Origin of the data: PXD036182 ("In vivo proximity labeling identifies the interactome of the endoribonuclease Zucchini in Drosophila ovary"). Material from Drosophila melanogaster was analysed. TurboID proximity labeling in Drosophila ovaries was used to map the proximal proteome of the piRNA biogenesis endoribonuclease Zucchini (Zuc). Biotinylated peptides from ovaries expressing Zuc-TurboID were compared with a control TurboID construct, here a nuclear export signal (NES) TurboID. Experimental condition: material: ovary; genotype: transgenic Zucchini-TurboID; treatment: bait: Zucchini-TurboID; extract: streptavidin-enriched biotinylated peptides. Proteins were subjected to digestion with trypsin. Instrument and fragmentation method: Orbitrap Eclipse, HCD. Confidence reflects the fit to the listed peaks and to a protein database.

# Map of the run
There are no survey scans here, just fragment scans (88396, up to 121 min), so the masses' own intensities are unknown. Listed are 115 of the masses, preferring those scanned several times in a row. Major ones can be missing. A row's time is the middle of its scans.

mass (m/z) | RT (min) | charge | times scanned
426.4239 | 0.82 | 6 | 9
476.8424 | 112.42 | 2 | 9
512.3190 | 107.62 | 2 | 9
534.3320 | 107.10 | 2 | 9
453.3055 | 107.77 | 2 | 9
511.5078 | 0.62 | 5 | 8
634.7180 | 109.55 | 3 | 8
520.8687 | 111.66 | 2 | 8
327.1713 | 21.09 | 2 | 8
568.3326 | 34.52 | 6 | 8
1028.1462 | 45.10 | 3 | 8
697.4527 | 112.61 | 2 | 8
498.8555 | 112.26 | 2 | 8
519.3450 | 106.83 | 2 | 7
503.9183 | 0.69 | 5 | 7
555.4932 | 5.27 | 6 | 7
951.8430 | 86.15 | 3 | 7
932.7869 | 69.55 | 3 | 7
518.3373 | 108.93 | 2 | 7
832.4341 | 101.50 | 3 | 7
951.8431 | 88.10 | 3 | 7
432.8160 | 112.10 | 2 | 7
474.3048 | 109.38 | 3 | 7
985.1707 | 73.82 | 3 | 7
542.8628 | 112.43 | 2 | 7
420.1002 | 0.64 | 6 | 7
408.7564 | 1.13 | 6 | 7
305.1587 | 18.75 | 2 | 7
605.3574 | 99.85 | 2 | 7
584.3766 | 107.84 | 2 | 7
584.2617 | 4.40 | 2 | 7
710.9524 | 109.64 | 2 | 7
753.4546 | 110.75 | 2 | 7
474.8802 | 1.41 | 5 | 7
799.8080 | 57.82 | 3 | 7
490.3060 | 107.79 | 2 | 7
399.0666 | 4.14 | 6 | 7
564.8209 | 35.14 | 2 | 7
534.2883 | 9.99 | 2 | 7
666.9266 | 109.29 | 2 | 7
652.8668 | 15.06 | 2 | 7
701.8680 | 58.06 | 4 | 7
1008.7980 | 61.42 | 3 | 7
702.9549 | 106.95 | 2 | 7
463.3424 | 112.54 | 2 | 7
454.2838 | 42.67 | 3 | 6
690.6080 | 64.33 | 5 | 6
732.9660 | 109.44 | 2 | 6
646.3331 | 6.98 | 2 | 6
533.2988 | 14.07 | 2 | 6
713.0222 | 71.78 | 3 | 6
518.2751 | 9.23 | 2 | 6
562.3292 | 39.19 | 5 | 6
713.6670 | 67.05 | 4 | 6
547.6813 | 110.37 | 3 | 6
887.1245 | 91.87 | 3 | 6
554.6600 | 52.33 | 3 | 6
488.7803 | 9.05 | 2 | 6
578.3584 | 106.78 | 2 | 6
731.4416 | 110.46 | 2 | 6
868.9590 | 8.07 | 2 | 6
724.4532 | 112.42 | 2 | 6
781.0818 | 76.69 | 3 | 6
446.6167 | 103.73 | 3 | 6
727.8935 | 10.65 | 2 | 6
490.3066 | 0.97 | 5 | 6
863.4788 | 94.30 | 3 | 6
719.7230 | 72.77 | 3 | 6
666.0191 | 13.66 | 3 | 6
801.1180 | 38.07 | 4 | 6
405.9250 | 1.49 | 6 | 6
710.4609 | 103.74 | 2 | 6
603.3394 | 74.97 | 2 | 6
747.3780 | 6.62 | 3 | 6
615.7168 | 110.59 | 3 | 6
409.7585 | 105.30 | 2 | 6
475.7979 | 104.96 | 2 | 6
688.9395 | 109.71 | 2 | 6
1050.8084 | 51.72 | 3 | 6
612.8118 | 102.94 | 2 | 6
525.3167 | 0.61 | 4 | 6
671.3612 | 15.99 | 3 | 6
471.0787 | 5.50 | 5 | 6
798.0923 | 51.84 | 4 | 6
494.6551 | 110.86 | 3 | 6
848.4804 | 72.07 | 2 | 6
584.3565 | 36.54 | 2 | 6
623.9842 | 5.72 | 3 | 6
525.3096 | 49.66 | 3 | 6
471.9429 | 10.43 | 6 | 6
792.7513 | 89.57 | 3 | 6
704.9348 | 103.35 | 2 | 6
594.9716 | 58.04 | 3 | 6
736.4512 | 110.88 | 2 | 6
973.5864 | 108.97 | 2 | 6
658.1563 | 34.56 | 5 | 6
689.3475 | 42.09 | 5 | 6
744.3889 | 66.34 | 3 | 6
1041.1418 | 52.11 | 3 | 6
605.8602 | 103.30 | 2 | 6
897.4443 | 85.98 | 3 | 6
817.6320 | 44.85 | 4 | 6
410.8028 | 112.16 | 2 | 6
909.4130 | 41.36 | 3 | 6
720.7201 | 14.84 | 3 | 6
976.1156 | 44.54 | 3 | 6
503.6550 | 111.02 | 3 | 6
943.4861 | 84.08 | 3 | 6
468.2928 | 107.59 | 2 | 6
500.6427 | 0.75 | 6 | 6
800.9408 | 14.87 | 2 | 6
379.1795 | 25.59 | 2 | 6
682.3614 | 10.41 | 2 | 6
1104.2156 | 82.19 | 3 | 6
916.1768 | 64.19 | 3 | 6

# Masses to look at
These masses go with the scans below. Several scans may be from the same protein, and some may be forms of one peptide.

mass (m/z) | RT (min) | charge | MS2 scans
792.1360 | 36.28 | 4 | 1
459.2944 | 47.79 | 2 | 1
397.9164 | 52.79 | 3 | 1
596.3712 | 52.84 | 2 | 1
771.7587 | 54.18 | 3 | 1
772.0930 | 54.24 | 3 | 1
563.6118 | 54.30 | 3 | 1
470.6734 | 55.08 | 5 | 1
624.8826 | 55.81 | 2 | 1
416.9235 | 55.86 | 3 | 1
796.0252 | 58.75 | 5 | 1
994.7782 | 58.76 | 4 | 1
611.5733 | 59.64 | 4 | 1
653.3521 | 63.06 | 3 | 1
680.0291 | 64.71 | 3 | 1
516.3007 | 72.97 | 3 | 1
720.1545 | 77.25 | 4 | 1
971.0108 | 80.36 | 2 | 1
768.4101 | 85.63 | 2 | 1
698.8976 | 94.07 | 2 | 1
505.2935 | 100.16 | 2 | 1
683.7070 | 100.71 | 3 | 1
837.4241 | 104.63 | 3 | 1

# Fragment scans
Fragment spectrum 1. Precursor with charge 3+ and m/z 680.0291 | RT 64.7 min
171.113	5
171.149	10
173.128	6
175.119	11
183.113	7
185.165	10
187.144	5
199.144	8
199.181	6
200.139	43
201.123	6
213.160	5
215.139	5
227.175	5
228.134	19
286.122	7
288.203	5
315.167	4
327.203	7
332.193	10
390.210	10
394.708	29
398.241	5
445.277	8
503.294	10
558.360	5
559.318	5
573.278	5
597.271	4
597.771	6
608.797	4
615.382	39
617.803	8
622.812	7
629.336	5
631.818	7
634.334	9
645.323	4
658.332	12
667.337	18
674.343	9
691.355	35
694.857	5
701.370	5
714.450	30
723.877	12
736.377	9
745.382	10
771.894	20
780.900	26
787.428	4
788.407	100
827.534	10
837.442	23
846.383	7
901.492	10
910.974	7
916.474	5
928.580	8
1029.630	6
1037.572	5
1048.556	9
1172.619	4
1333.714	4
Candidates, best first: {"MPEKC(cam)TVYTTLVGLLNAK": 0.99}
Source protein: Nuclear cap-binding protein subunit 1 (Cbp80, Q7K4N3)
Identified fragments: 332.19 = y3, 445.28 = y4, 558.36 = y5, 615.38 = y6, 714.45 = y7, 827.53 = y8, 928.58 = y9, 1029.63 = y10, 846.38 = b7, 910.97 = b16^2+, 200.14 = y2-H2O, 201.12 = y2-NH3, 315.17 = y3-NH3, 597.27 = b10-H2O^2+, 398.24 = internal-GLLN, 597.77 = b10-H2O^2+ 13C

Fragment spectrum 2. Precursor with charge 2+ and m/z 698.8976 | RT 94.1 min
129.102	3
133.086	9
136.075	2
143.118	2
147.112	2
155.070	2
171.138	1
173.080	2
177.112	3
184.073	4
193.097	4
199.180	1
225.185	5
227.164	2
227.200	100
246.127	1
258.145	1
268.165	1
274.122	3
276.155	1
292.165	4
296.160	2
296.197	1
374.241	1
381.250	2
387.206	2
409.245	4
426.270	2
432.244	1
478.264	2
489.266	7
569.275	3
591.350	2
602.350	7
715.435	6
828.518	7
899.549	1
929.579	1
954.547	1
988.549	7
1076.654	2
Candidates, best first: {"(pyro)-QAILC(cam)LLLGGVEK": 0.99}
Source protein: DNA replication licensing factor Mcm3 (Mcm3, Q9XYU1)
Identified fragments: 147.11 = y1, 276.16 = y2, 432.24 = y4, 489.27 = y5, 602.35 = y6, 715.44 = y7, 828.52 = y8, 988.55 = y9, 296.16 = b3, 409.25 = b4, 569.28 = b5, 129.10 = y1-H2O, 258.15 = y2-H2O, 268.17 = a3, 381.25 = a4, 387.21 = internal-ILC(cam)

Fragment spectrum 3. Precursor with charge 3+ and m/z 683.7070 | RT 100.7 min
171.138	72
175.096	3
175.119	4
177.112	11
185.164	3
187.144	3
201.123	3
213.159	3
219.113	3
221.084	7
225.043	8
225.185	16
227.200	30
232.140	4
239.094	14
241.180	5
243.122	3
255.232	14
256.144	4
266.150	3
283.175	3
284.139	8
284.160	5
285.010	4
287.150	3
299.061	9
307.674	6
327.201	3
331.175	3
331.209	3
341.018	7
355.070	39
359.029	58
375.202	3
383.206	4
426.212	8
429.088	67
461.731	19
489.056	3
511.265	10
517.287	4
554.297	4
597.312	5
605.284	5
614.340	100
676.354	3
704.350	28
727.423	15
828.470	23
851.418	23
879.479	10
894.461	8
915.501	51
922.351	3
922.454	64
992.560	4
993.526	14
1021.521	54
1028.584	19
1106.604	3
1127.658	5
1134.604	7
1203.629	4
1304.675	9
Candidates, best first: {"RDWFVFAVLSTLPWVGR": 0.99}
Source protein: Nuclear cap-binding protein subunit 1 (Cbp80, Q7K4N3)
Identified fragments: 175.12 = y1, 232.14 = y2, 331.21 = y3, 517.29 = y4, 614.34 = y5, 307.67 = y5^2+, 727.42 = y6, 828.47 = y7, 915.50 = y8, 1028.58 = y9, 1127.66 = y10, 605.28 = b4, 704.35 = b5, 851.42 = b6, 426.21 = b6^2+, 922.45 = b7, 461.73 = b7^2+, 1021.52 = b8, 511.27 = b8^2+, 1134.60 = b9, 597.31 = y5-NH3, 1203.63 = b10-H2O, 1304.68 = b11-H2O, 676.35 = a5, 894.46 = a7, 993.53 = a8, 185.16 = internal-VL-CO, 201.12 = internal-LS, 213.16 = internal-VL, 219.11 = internal-FA, 256.14 = internal-PW-CO, 284.14 = internal-PW, 383.21 = internal-PWV

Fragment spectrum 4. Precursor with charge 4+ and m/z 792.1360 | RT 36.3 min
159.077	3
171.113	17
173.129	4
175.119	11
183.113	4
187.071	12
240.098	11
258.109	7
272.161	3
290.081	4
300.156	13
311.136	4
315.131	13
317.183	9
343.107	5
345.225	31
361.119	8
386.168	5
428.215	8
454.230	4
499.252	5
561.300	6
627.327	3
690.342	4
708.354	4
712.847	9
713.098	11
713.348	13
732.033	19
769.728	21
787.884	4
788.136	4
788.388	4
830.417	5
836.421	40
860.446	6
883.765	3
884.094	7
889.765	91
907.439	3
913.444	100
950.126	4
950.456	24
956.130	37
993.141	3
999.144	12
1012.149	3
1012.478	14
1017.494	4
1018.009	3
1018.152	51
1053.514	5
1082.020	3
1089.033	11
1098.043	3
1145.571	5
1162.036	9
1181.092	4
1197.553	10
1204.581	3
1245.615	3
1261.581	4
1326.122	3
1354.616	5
Candidates, best first: {"LGEQAC(cam)EAIANEYSRLRSQEAVETDVAR": 0.99}
Source protein: DNA replication licensing factor Mcm3 (Mcm3, Q9XYU1)
Identified fragments: 175.12 = y1, 345.23 = y3, 561.30 = y5, 690.34 = y6, 860.45 = y8, 1204.58 = y11, 454.23 = y12^3+, 627.33 = y16^3+, 708.35 = y18^3+, 732.03 = y19^3+, 769.73 = y20^3+, 836.42 = y22^3+, 889.77 = y23^3+, 913.44 = y24^3+, 956.13 = y25^3+, 999.14 = y26^3+, 1018.15 = y27^3+, 171.11 = b2, 300.16 = b3, 428.22 = b4, 499.25 = b5, 1089.03 = b19^2+, 1053.51 = y18-NH3^2+, 1145.57 = y20-NH3^2+, 1181.09 = y21-NH3^2+, 1245.62 = y22-NH3^2+, 272.16 = a3, 787.88 = precursor-NH3^4+, 159.08 = internal-GE-CO, 187.07 = internal-GE, 240.10 = internal-EQ-H2O, 258.11 = internal-EQ, 290.08 = internal-C(cam)E, 315.13 = internal-GEQ, 343.11 = internal-AC(cam)E-H2O, 361.12 = internal-AC(cam)E, 386.17 = internal-GEQA, 788.14 = precursor-NH3^4+ 13C, 788.39 = precursor-NH3^4+ 13C2

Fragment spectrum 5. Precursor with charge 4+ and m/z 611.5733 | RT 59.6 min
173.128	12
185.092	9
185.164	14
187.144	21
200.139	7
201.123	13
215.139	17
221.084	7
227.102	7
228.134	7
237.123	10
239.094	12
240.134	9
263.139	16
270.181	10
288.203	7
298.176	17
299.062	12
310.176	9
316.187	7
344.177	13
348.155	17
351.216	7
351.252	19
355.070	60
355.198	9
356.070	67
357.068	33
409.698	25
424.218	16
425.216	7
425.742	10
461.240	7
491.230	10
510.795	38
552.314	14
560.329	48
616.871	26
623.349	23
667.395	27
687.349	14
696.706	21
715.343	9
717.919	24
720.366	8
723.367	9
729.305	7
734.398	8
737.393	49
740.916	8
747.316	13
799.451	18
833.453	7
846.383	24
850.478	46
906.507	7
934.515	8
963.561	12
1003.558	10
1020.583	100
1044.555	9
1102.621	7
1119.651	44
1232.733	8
Against scan 1, the neutral mass is about 405.20 Da heavier. Shared peaks include that scan's b7. Moved by the same mass: scan 1's y3 to 737.39 (y6 here), y4 to 850.48 (y7 here), y5 to 963.56 (y8 here), y6 to 1020.58 (y9 here), y7 to 1119.65 (y10 here).
Candidates, best first: {"MPEKC(cam)TVYTTLVGLLNAKNYK": 0.99}
Source protein: Nuclear cap-binding protein subunit 1 (Cbp80, Q7K4N3)
Identified fragments: 310.18 = y2, 424.22 = y3, 552.31 = y4, 623.35 = y5, 737.39 = y6, 850.48 = y7, 425.74 = y7^2+, 963.56 = y8, 1020.58 = y9, 510.80 = y9^2+, 1119.65 = y10, 560.33 = y10^2+, 1232.73 = y11, 616.87 = y11^2+, 667.40 = y12^2+, 717.92 = y13^2+, 799.45 = y14^2+, 747.32 = b6, 846.38 = b7, 720.37 = y6-NH3, 833.45 = y7-NH3, 1003.56 = y9-NH3, 1102.62 = y10-NH3, 729.31 = b6-H2O, 173.13 = internal-TV-CO, 187.14 = internal-TL-CO, 200.14 = internal-AK, 201.12 = internal-TV, 215.14 = internal-TL, 227.10 = internal-PE, 228.13 = internal-LN, 263.14 = internal-VY, 270.18 = internal-LVG, 298.18 = internal-TTL-H2O, 316.19 = internal-TTL, 355.20 = internal-PEK, 715.34 = internal-PEKC(cam)TV

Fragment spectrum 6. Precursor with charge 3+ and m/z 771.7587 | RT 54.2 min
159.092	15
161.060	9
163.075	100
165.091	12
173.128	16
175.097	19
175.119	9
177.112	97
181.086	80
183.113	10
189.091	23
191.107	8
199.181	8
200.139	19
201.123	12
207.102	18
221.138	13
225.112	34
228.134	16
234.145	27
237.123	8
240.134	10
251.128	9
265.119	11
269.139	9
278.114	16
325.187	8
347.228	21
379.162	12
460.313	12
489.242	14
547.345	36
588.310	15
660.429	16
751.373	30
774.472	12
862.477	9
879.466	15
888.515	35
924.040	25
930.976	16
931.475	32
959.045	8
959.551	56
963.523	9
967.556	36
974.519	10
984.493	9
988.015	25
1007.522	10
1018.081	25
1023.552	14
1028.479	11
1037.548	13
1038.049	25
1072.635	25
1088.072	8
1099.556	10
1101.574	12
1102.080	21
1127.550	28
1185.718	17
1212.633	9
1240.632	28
Candidates, best first: {"GGYTSGTFRTVLLANNISLLSK selected as M+1": 0.99}
Source protein: DNA replication licensing factor Mcm3 (Mcm3, Q9XYU1)
Identified fragments: 234.15 = y2, 347.23 = y3, 460.31 = y4, 547.35 = y5, 660.43 = y6, 774.47 = y7, 888.52 = y8, 959.55 = y9, 1072.64 = y10, 1185.72 = y11, 924.04 = y17^2+, 967.56 = y18^2+, 1018.08 = y19^2+, 278.11 = b3, 379.16 = b4, 1028.48 = b10, 1127.55 = b11, 1240.63 = b12, 959.05 = y18-NH3^2+, 974.52 = b19-H2O^2+, 1099.56 = a11, 1212.63 = a12

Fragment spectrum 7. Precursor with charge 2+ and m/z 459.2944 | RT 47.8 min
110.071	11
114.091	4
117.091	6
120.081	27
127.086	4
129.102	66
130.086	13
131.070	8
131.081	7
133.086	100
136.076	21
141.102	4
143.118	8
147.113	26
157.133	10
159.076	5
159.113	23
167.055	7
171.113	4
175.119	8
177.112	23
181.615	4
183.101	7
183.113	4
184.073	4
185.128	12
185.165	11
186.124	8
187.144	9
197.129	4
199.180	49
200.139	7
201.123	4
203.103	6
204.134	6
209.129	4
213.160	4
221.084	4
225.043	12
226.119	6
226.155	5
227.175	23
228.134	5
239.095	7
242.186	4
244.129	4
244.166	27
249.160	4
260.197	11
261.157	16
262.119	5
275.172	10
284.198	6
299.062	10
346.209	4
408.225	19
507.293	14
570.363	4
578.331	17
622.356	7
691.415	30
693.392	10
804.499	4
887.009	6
Candidates, best first: {"LLLAVFNK": 0.99}
Source protein: Actin-histidine N-methyltransferase (Setd3, Q9W3U1)
Identified fragments: 147.11 = y1, 261.16 = y2, 408.23 = y3, 507.29 = y4, 578.33 = y5, 691.42 = y6, 346.21 = y6^2+, 804.50 = y7, 227.18 = b2, 129.10 = y1-H2O, 130.09 = y1-NH3, 244.13 = y2-NH3, 199.18 = a2, 284.20 = internal-LAV, 120.08 = immonium F

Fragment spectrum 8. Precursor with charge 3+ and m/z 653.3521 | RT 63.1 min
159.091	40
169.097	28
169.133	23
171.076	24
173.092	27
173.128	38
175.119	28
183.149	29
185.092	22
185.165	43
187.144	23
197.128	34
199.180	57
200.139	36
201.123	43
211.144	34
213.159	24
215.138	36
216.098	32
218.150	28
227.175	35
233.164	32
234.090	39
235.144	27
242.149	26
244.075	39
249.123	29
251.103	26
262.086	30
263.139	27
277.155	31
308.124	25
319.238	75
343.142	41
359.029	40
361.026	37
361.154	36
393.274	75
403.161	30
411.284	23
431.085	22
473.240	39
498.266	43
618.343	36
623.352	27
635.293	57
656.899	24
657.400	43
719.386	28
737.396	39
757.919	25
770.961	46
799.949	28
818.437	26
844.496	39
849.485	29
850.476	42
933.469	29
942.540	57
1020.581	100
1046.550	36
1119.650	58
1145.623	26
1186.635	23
Relative to scan 5, the neutral mass is about 485.23 Da lighter. Recurring here: scan 5's y5, y6, y7, y9 and y10. Moved by the same mass: scan 5's b6 to 262.09 (b2 here), b7 to 361.15 (b3 here).
Candidates, best first: {"C(cam)TVYTTLVGLLNAKNYK": 0.90}
Source protein: Nuclear cap-binding protein subunit 1 (Cbp80, Q7K4N3)
Identified fragments: 623.35 = y5, 737.40 = y6, 850.48 = y7, 1020.58 = y9, 1119.65 = y10, 262.09 = b2, 361.15 = b3, 244.08 = b2-H2O, 343.14 = b3-H2O, 234.09 = a2

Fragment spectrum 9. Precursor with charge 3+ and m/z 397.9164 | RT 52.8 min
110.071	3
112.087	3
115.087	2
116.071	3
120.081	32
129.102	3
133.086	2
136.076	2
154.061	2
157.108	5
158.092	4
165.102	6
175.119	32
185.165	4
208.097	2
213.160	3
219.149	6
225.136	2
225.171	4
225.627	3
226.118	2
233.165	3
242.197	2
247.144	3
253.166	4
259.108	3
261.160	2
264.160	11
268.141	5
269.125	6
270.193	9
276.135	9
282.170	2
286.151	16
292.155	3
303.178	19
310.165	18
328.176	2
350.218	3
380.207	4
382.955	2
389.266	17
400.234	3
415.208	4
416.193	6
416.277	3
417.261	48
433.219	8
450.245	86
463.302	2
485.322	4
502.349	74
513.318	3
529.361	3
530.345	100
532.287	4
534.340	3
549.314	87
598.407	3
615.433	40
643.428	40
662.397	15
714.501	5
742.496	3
Candidates, best first: {"RLFLIVFQR": 0.99}
Source protein: Nuclear cap-binding protein subunit 1 (Cbp80, Q7K4N3)
Identified fragments: 175.12 = y1, 303.18 = y2, 450.25 = y3, 225.63 = y3^2+, 549.31 = y4, 662.40 = y5, 270.19 = b2, 417.26 = b3, 530.35 = b4, 643.43 = b5, 742.50 = b6, 157.11 = y1-H2O, 158.09 = y1-NH3, 286.15 = y2-NH3, 433.22 = y3-NH3, 532.29 = y4-NH3, 253.17 = b2-NH3, 400.23 = b3-NH3, 513.32 = b4-NH3, 242.20 = a2, 389.27 = a3, 502.35 = a4, 615.43 = a5, 714.50 = a6, 185.17 = internal-IV-CO, 213.16 = internal-IV, 219.15 = internal-VF-CO, 233.17 = internal-LF-CO, 247.14 = internal-VF, 261.16 = internal-LF, 276.14 = internal-FQ, 112.09 = immonium R-NH3, 120.08 = immonium F

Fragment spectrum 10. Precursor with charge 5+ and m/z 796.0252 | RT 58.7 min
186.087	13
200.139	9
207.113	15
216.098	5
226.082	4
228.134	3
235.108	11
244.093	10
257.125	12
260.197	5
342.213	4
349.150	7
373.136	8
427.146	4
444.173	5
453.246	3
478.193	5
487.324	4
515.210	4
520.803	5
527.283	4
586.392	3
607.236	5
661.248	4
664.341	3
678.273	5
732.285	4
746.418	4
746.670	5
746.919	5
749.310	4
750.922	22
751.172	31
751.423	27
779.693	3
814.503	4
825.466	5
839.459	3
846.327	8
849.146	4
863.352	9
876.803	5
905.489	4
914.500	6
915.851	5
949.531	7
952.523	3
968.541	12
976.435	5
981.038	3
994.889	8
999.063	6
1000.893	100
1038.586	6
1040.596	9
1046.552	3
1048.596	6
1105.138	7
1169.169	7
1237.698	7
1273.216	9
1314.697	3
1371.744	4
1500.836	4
Candidates, best first: {"YANEEAANLPGTTVAHQLVVAIRQKC(cam)TPEEVVNILK": 0.99}
Source protein: Nuclear cap-binding protein subunit 1 (Cbp80, Q7K4N3)
Identified fragments: 260.20 = y2, 487.32 = y4, 586.39 = y5, 814.50 = y7, 1040.60 = y9, 520.80 = y9^2+, 949.53 = y16^2+, 999.06 = y17^2+, 1048.60 = y18^2+, 1105.14 = y19^2+, 1169.17 = y20^2+, 1237.70 = y21^2+, 825.47 = y21^3+, 1273.22 = y22^2+, 849.15 = y22^3+, 915.85 = y24^3+, 968.54 = y26^3+, 1500.84 = y27^2+, 1000.89 = y27^3+, 1038.59 = y28^3+, 235.11 = b2, 349.15 = b3, 478.19 = b4, 607.24 = b5, 678.27 = b6, 749.31 = b7, 863.35 = b8, 976.44 = b9, 661.25 = b6-NH3, 732.29 = b7-NH3, 846.33 = b8-NH3, 207.11 = a2, 186.09 = internal-AN, 200.14 = internal-NL-CO, 216.10 = internal-NE-CO, 226.08 = internal-NE-H2O, 228.13 = internal-NL, 244.09 = internal-NE, 257.13 = internal-AAN, 373.14 = internal-NEE, 444.17 = internal-ANEE, 527.28 = internal-PGTTVA

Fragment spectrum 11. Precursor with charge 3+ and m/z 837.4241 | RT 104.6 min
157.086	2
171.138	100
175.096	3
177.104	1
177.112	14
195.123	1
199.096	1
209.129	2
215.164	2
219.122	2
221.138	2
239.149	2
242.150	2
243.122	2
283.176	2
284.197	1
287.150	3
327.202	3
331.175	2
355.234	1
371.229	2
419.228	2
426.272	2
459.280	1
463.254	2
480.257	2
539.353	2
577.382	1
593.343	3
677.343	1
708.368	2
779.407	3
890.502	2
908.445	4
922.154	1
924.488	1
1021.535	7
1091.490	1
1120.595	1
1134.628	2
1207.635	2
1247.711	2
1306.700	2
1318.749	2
Candidates, best first: {"STSSVESNLEGLVSVLEADLGTFR": 0.90}
Source protein: Nuclear cap-binding protein subunit 1 (Cbp80, Q7K4N3)
Identified fragments: 480.26 = y4, 593.34 = y5, 708.37 = y6, 779.41 = y7, 908.45 = y8, 1021.54 = y9, 1120.60 = y10, 1207.64 = y11, 1306.70 = y12, 1091.49 = b11

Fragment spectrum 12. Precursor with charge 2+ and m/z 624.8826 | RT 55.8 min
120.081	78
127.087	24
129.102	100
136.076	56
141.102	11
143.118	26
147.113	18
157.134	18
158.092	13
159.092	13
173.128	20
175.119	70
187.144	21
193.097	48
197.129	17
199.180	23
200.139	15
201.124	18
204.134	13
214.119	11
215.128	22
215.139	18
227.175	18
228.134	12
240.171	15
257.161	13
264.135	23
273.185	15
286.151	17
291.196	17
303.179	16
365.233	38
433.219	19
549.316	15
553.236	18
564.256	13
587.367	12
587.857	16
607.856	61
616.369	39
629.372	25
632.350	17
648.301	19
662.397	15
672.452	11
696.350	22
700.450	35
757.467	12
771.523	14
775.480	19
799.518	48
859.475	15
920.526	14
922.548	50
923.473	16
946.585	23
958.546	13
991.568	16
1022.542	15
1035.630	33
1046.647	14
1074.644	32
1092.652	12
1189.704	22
Relative to scan 9, this peptide measures about 57.02 Da heavier. Recurring here: scan 9's y1, y2, y4 and y5. Moved by the same mass: that scan's b4 to 587.37, b5 to 700.45, b6 to 799.52.
Candidates, best first: {"(cam)-RLFLIVFQR": 0.65, "something unlisted": 0.35}
Source protein: Nuclear cap-binding protein subunit 1 (Cbp80, Q7K4N3), if the peptide is right
Identified fragments: 175.12 = y1, 303.18 = y2, 549.32 = y4, 662.40 = y5, 775.48 = y6, 922.55 = y7, 1035.63 = y8, 587.37 = b4, 700.45 = b5, 799.52 = b6, 946.59 = b7, 1074.64 = b8, 158.09 = y1-NH3, 286.15 = y2-NH3, 433.22 = y3-NH3, 672.45 = a5, 771.52 = a6, 1046.65 = a8, 616.37 = precursor-NH3^2+, 120.08 = immonium F

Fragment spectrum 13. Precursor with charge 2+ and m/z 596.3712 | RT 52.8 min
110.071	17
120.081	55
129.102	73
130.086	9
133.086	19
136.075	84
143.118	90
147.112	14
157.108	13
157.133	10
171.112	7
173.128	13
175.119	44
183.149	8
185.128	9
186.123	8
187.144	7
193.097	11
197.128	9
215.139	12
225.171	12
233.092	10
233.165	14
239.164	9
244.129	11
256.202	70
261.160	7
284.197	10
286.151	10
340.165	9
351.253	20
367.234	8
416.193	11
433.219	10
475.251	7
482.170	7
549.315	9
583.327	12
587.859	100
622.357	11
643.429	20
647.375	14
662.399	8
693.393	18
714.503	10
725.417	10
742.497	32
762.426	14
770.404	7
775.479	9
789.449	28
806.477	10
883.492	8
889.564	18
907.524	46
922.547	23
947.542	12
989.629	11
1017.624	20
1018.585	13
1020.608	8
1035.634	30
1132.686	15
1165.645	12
The same neutral mass as scan 9, at another charge and at about the same time. Shared peaks include scan 9's b5, b6, y1, y4 and y5.
Candidates, best first: {"RLFLIVFQR": 0.99}
Source protein: Nuclear cap-binding protein subunit 1 (Cbp80, Q7K4N3)
Identified fragments: 175.12 = y1, 549.32 = y4, 662.40 = y5, 775.48 = y6, 922.55 = y7, 1035.63 = y8, 643.43 = b5, 742.50 = b6, 889.56 = b7, 1017.62 = b8, 157.11 = y1-H2O, 286.15 = y2-NH3, 433.22 = y3-NH3, 714.50 = a6, 989.63 = a8, 587.86 = precursor-NH3^2+, 120.08 = immonium F

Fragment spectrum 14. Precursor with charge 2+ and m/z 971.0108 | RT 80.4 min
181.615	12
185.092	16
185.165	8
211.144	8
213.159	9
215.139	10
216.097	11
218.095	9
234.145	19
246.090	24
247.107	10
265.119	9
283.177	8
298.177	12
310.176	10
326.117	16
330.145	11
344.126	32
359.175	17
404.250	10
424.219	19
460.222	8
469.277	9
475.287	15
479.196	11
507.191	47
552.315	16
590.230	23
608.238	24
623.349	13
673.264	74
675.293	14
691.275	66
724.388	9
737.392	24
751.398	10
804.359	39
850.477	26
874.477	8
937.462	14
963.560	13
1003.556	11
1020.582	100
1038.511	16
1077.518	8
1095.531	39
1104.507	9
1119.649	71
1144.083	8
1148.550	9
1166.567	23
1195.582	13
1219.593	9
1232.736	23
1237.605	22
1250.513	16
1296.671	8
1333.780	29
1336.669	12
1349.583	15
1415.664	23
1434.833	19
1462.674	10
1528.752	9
Compared with scan 8, the neutral mass is about 17.03 Da lighter. Recurring here: scan 8's y5, y6, y7, y9 and y10. Moved by the same mass: scan 8's b3 to 344.13.
Candidates, best first: {"C(pyrocam)TVYTTLVGLLNAKNYK": 0.70, "something unlisted": 0.30}
Source protein: Nuclear cap-binding protein subunit 1 (Cbp80, Q7K4N3), if the peptide is right
Identified fragments: 310.18 = y2, 424.22 = y3, 552.32 = y4, 623.35 = y5, 737.39 = y6, 850.48 = y7, 963.56 = y8, 1020.58 = y9, 1119.65 = y10, 1232.74 = y11, 1333.78 = y12, 1434.83 = y13, 344.13 = b3, 507.19 = b4, 608.24 = b5, 1003.56 = y9-NH3, 326.12 = b3-H2O, 590.23 = b5-H2O, 691.28 = b6-H2O, 804.36 = b7-H2O, 479.20 = a4, 185.17 = internal-LV-CO, 213.16 = internal-LV, 215.14 = internal-TL, 247.11 = internal-YT-H2O, 265.12 = internal-YT

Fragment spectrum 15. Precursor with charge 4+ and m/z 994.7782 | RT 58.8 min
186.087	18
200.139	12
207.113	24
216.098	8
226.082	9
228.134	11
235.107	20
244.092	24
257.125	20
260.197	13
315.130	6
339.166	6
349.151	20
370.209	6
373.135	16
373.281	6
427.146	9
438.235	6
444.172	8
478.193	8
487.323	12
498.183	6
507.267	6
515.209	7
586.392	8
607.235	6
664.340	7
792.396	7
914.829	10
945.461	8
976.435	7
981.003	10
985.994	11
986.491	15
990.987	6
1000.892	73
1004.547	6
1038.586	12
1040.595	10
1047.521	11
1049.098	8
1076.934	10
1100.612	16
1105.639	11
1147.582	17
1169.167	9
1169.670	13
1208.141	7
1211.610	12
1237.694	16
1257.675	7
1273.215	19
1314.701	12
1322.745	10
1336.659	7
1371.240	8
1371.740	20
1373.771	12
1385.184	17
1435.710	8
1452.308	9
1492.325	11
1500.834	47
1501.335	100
The same neutral mass as scan 10, in a different charge state and at about the same time. Recurring here: scan 10's y5, y9, y20^2+, y21^2+, y22^2+, y27^2+, y27^3+ and y28^3+.
Candidates, best first: {"YANEEAANLPGTTVAHQLVVAIRQKC(cam)TPEEVVNILK": 0.90}
Source protein: Nuclear cap-binding protein subunit 1 (Cbp80, Q7K4N3)
Identified fragments: 260.20 = y2, 373.28 = y3, 487.32 = y4, 586.39 = y5, 1040.60 = y9, 1169.17 = y20^2+, 1237.69 = y21^2+, 1273.22 = y22^2+, 1322.75 = y23^2+, 1452.31 = y26^2+, 1500.83 = y27^2+, 1000.89 = y27^3+, 1038.59 = y28^3+, 235.11 = b2, 349.15 = b3, 478.19 = b4, 607.24 = b5, 976.44 = b9, 1492.33 = y27-NH3^2+, 207.11 = a2, 257.13 = internal-AAN, 315.13 = internal-ANE, 370.21 = internal-AANL, 373.14 = internal-NEE, 444.17 = internal-ANEE, 1169.67 = y20^2+ 13C, 1501.34 = y27^2+ 13C

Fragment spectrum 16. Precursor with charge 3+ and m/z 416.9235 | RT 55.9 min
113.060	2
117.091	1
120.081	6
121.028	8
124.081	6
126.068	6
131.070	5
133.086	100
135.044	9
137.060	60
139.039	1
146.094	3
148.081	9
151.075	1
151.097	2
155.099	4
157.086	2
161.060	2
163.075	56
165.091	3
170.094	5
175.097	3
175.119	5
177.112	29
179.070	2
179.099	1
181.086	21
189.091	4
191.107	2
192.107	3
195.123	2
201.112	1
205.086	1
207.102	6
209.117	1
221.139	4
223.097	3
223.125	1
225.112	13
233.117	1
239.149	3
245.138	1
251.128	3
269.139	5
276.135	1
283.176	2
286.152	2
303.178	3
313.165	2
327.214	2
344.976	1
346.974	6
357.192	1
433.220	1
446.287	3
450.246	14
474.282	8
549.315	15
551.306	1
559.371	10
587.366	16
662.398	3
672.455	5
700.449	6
Candidates, best first: {"(cam)-RLFLIVFQR": 0.45, "something unlisted": 0.55}
Source protein: Nuclear cap-binding protein subunit 1 (Cbp80, Q7K4N3), if the peptide is right
Identified fragments: 175.12 = y1, 303.18 = y2, 450.25 = y3, 549.32 = y4, 662.40 = y5, 327.21 = b2, 474.28 = b3, 587.37 = b4, 700.45 = b5, 286.15 = y2-NH3, 433.22 = y3-NH3, 446.29 = a3, 559.37 = a4, 672.46 = a5, 120.08 = immonium F

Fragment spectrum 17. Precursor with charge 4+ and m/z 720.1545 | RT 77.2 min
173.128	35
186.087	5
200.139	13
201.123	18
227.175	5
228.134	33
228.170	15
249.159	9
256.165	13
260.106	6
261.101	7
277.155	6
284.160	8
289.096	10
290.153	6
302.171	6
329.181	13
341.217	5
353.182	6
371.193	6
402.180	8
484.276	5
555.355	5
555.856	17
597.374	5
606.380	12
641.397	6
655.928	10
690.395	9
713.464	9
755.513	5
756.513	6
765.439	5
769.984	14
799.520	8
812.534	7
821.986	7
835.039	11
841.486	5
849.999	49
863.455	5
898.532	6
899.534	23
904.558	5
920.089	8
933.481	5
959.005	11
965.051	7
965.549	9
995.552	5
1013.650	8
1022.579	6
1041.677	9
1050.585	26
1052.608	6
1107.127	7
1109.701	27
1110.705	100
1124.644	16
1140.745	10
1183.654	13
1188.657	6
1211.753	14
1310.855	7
Candidates, best first: {"SLTSIYLGNMVC(cam)VEGIVTKVSLIRPK": 0.99}
Source protein: DNA replication licensing factor Mcm3 (Mcm3, Q9XYU1)
Identified fragments: 713.46 = y6, 812.53 = y7, 1041.68 = y9, 1140.75 = y10, 1310.86 = y12, 655.93 = y12^2+, 769.98 = y14^2+, 850.00 = y15^2+, 899.53 = y16^2+, 965.05 = y17^2+, 1050.59 = y19^2+, 1107.13 = y20^2+, 1188.66 = y21^2+, 201.12 = b2, 302.17 = b3, 841.49 = y15-NH3^2+, 284.16 = b3-H2O, 371.19 = b4-H2O, 484.28 = b5-H2O, 173.13 = a2, 402.18 = internal-GNMV, 965.55 = y17^2+ 13C

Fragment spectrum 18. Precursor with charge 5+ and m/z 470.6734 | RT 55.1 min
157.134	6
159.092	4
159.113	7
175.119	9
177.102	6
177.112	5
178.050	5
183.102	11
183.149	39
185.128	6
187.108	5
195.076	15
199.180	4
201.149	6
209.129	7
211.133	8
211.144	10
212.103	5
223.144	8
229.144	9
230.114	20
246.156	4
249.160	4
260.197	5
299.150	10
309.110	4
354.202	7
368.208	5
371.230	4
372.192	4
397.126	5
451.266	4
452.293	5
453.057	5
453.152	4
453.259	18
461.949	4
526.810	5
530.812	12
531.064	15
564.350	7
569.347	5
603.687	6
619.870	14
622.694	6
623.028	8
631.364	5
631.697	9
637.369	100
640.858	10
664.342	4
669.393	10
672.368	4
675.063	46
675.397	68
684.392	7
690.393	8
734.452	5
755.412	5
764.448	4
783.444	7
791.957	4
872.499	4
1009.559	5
Candidates, best first: {"TQPITARTLETLIRLSTAHAR": 0.99}
Source protein: DNA replication licensing factor Mcm3 (Mcm3, Q9XYU1)
Identified fragments: 175.12 = y1, 246.16 = y2, 755.41 = y7, 569.35 = y10^2+, 619.87 = y11^2+, 684.39 = y12^2+, 603.69 = y16^3+, 637.37 = y17^3+, 675.06 = y18^3+, 230.11 = b2, 212.10 = b2-H2O, 183.15 = internal-PI-CO, 211.14 = internal-PI, 675.40 = y18^3+ 13C

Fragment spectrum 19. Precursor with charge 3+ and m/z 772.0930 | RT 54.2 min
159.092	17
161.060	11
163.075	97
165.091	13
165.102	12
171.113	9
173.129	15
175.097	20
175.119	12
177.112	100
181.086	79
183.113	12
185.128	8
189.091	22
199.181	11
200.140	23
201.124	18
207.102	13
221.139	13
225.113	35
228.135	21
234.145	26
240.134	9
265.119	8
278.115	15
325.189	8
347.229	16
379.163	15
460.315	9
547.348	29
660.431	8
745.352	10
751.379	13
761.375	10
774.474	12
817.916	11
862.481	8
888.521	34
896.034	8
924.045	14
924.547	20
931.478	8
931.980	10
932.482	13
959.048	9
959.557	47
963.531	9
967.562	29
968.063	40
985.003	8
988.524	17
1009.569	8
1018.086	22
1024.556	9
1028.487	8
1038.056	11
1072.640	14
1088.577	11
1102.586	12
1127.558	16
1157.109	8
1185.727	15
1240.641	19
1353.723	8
Candidates, best first: {"GGYTSGTFRTVLLANNISLLSK selected as M+2": 0.99}
Source protein: DNA replication licensing factor Mcm3 (Mcm3, Q9XYU1)
Identified fragments: 234.15 = y2, 347.23 = y3, 460.32 = y4, 547.35 = y5, 660.43 = y6, 774.47 = y7, 888.52 = y8, 959.56 = y9, 1072.64 = y10, 1185.73 = y11, 924.05 = y17^2+, 967.56 = y18^2+, 1018.09 = y19^2+, 278.12 = b3, 379.16 = b4, 1028.49 = b10, 1127.56 = b11, 1240.64 = b12, 1353.72 = b13, 959.05 = y18-NH3^2+, 1009.57 = y19-NH3^2+, 817.92 = b16-H2O^2+, 924.55 = y17^2+ 13C, 968.06 = y18^2+ 13C

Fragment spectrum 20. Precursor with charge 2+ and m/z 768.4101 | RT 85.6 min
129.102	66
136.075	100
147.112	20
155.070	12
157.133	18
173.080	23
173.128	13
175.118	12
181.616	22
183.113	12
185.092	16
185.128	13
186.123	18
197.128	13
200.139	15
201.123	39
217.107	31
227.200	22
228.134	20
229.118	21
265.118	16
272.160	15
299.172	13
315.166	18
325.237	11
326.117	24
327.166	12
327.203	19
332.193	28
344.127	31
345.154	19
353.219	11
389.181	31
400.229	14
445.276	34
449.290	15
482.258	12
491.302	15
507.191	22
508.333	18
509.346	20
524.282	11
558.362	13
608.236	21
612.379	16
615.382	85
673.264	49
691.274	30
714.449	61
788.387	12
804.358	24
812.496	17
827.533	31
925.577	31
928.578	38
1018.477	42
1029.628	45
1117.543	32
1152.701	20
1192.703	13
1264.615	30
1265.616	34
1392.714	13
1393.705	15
Compared with scan 1, this peptide measures about 502.26 Da lighter. Recurring here: that scan's y3, y4, y5, y6, y7, y8, y9 and y10. Moved by the same mass: scan 1's b7 to 344.13 (b3 here).
Candidates, best first: {"C(pyrocam)TVYTTLVGLLNAK": 0.70, "something unlisted": 0.30}
Source protein: Nuclear cap-binding protein subunit 1 (Cbp80, Q7K4N3), if the peptide is right
Identified fragments: 147.11 = y1, 332.19 = y3, 445.28 = y4, 558.36 = y5, 615.38 = y6, 714.45 = y7, 827.53 = y8, 928.58 = y9, 1029.63 = y10, 344.13 = b3, 507.19 = b4, 608.24 = b5, 129.10 = y1-H2O, 200.14 = y2-H2O, 201.12 = y2-NH3, 315.17 = y3-NH3, 326.12 = b3-H2O, 691.27 = b6-H2O, 804.36 = b7-H2O, 228.13 = internal-LN, 265.12 = internal-YT, 299.17 = internal-LNA, 136.08 = immonium Y

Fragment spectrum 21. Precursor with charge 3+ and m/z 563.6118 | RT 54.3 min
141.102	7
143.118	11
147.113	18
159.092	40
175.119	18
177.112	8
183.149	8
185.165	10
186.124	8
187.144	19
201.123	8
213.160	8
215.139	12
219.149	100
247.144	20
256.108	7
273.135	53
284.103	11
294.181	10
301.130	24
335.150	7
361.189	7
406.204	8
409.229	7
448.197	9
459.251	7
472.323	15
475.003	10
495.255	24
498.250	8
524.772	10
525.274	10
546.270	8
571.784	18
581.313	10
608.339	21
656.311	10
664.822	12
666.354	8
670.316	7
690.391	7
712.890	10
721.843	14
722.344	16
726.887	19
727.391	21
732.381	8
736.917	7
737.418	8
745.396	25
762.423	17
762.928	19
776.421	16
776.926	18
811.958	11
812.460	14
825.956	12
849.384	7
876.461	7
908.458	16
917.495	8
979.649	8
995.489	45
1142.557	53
Candidates, best first: {"FVNWFSYHLSNFK": 0.99}
Source protein: Nuclear cap-binding protein subunit 1 (Cbp80, Q7K4N3)
Identified fragments: 147.11 = y1, 294.18 = y2, 495.26 = y4, 608.34 = y5, 745.40 = y6, 908.46 = y7, 995.49 = y8, 498.25 = y8^2+, 1142.56 = y9, 571.78 = y9^2+, 664.82 = y10^2+, 721.84 = y11^2+, 247.14 = b2, 361.19 = b3, 727.39 = y6-H2O, 656.31 = y10-NH3^2+, 219.15 = a2, 201.12 = internal-LS, 273.14 = internal-NW-CO, 301.13 = internal-NW, 448.20 = internal-NWF, 159.09 = immonium W, 722.34 = y11^2+ 13C

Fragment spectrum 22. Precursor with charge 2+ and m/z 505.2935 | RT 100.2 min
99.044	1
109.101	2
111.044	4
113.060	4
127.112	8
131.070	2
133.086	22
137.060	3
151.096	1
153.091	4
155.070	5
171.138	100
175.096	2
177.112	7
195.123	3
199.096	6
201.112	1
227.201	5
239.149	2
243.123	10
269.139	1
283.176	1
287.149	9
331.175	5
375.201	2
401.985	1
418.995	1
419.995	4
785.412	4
Candidates, best first: no peptide assigned

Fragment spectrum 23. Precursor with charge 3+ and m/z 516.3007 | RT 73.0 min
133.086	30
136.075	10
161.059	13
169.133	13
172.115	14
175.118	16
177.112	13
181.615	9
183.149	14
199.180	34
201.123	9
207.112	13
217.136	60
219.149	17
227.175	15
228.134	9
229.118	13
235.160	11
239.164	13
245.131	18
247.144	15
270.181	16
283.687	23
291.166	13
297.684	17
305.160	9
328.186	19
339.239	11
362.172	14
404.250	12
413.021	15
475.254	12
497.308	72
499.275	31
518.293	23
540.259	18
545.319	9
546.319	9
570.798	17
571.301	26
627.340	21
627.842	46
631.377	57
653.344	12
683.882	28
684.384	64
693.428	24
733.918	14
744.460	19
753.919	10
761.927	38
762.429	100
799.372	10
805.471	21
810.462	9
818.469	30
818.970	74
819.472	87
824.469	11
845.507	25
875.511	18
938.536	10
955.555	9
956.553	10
Candidates, best first: {"IDVFVQTLLNLGSK": 0.99}
Source protein: Nuclear cap-binding protein subunit 1 (Cbp80, Q7K4N3)
Identified fragments: 291.17 = y3, 404.25 = y4, 518.29 = y5, 631.38 = y6, 744.46 = y7, 845.51 = y8, 229.12 = b2, 328.19 = b3, 475.25 = b4, 955.56 = y9-H2O, 201.12 = a2, 956.55 = y9-H2O 13C
Probably co-isolated: SAKPIPVMILGVLIGRKSYSWTR, charge 5, m/z 515.30; its peaks: 175.12 = y1, 497.31 = b5, 693.43 = b7, 799.37 = y6, 824.47 = b8

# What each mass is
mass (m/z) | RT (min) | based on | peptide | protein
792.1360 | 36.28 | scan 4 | LGEQAC(cam)EAIANEYSRLRSQEAVETDVAR | Mcm3
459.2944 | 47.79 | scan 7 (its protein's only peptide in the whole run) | LLLAVFNK | Setd3 (rests on one peptide)
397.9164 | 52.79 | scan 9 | RLFLIVFQR | Cbp80
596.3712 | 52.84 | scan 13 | RLFLIVFQR | Cbp80
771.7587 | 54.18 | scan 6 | GGYTSGTFRTVLLANNISLLSK selected as M+1 | Mcm3
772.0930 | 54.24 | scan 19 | GGYTSGTFRTVLLANNISLLSK selected as M+2 | Mcm3
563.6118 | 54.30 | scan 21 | FVNWFSYHLSNFK | Cbp80
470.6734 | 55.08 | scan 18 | TQPITARTLETLIRLSTAHAR | Mcm3
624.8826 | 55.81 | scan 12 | (cam)-RLFLIVFQR (uncertain) | Cbp80, if the peptide is right
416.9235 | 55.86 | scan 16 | (cam)-RLFLIVFQR (only a guess) | Cbp80, if the peptide is right
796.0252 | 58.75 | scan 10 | YANEEAANLPGTTVAHQLVVAIRQKC(cam)TPEEVVNILK | Cbp80
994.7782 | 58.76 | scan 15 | YANEEAANLPGTTVAHQLVVAIRQKC(cam)TPEEVVNILK | Cbp80
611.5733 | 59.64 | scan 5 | MPEKC(cam)TVYTTLVGLLNAKNYK | Cbp80
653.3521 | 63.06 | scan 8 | C(cam)TVYTTLVGLLNAKNYK | Cbp80
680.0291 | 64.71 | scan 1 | MPEKC(cam)TVYTTLVGLLNAK | Cbp80
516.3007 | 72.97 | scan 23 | IDVFVQTLLNLGSK | Cbp80
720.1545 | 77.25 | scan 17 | SLTSIYLGNMVC(cam)VEGIVTKVSLIRPK | Mcm3
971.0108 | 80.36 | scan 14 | C(pyrocam)TVYTTLVGLLNAKNYK (uncertain) | Cbp80, if the peptide is right
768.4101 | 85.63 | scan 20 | C(pyrocam)TVYTTLVGLLNAK (uncertain) | Cbp80, if the peptide is right
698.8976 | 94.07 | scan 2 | (pyro)-QAILC(cam)LLLGGVEK | Mcm3
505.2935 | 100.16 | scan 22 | not assigned | -
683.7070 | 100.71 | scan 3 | RDWFVFAVLSTLPWVGR | Cbp80
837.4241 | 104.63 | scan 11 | STSSVESNLEGLVSVLEADLGTFR | Cbp80

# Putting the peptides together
- Scans 1, 3, 5, 8, 9, 10, 11, 13, 15, 21 and 23: 9 peptides of Nuclear cap-binding protein subunit 1 (Cbp80, Q7K4N3). These scans cover residues 45-68, 82-102, 169-185, 416-428, 490-525, 547-560 and 718-726 of its 800 residues. Scans 12, 14, 16 and 20 may belong here too.
- Scans 2, 4, 6, 17, 18 and 19: 5 peptides of DNA replication licensing factor Mcm3 (Mcm3, Q9XYU1). These scans cover residues 112-137, 246-267, 310-322 and 576-624 of its 819 residues.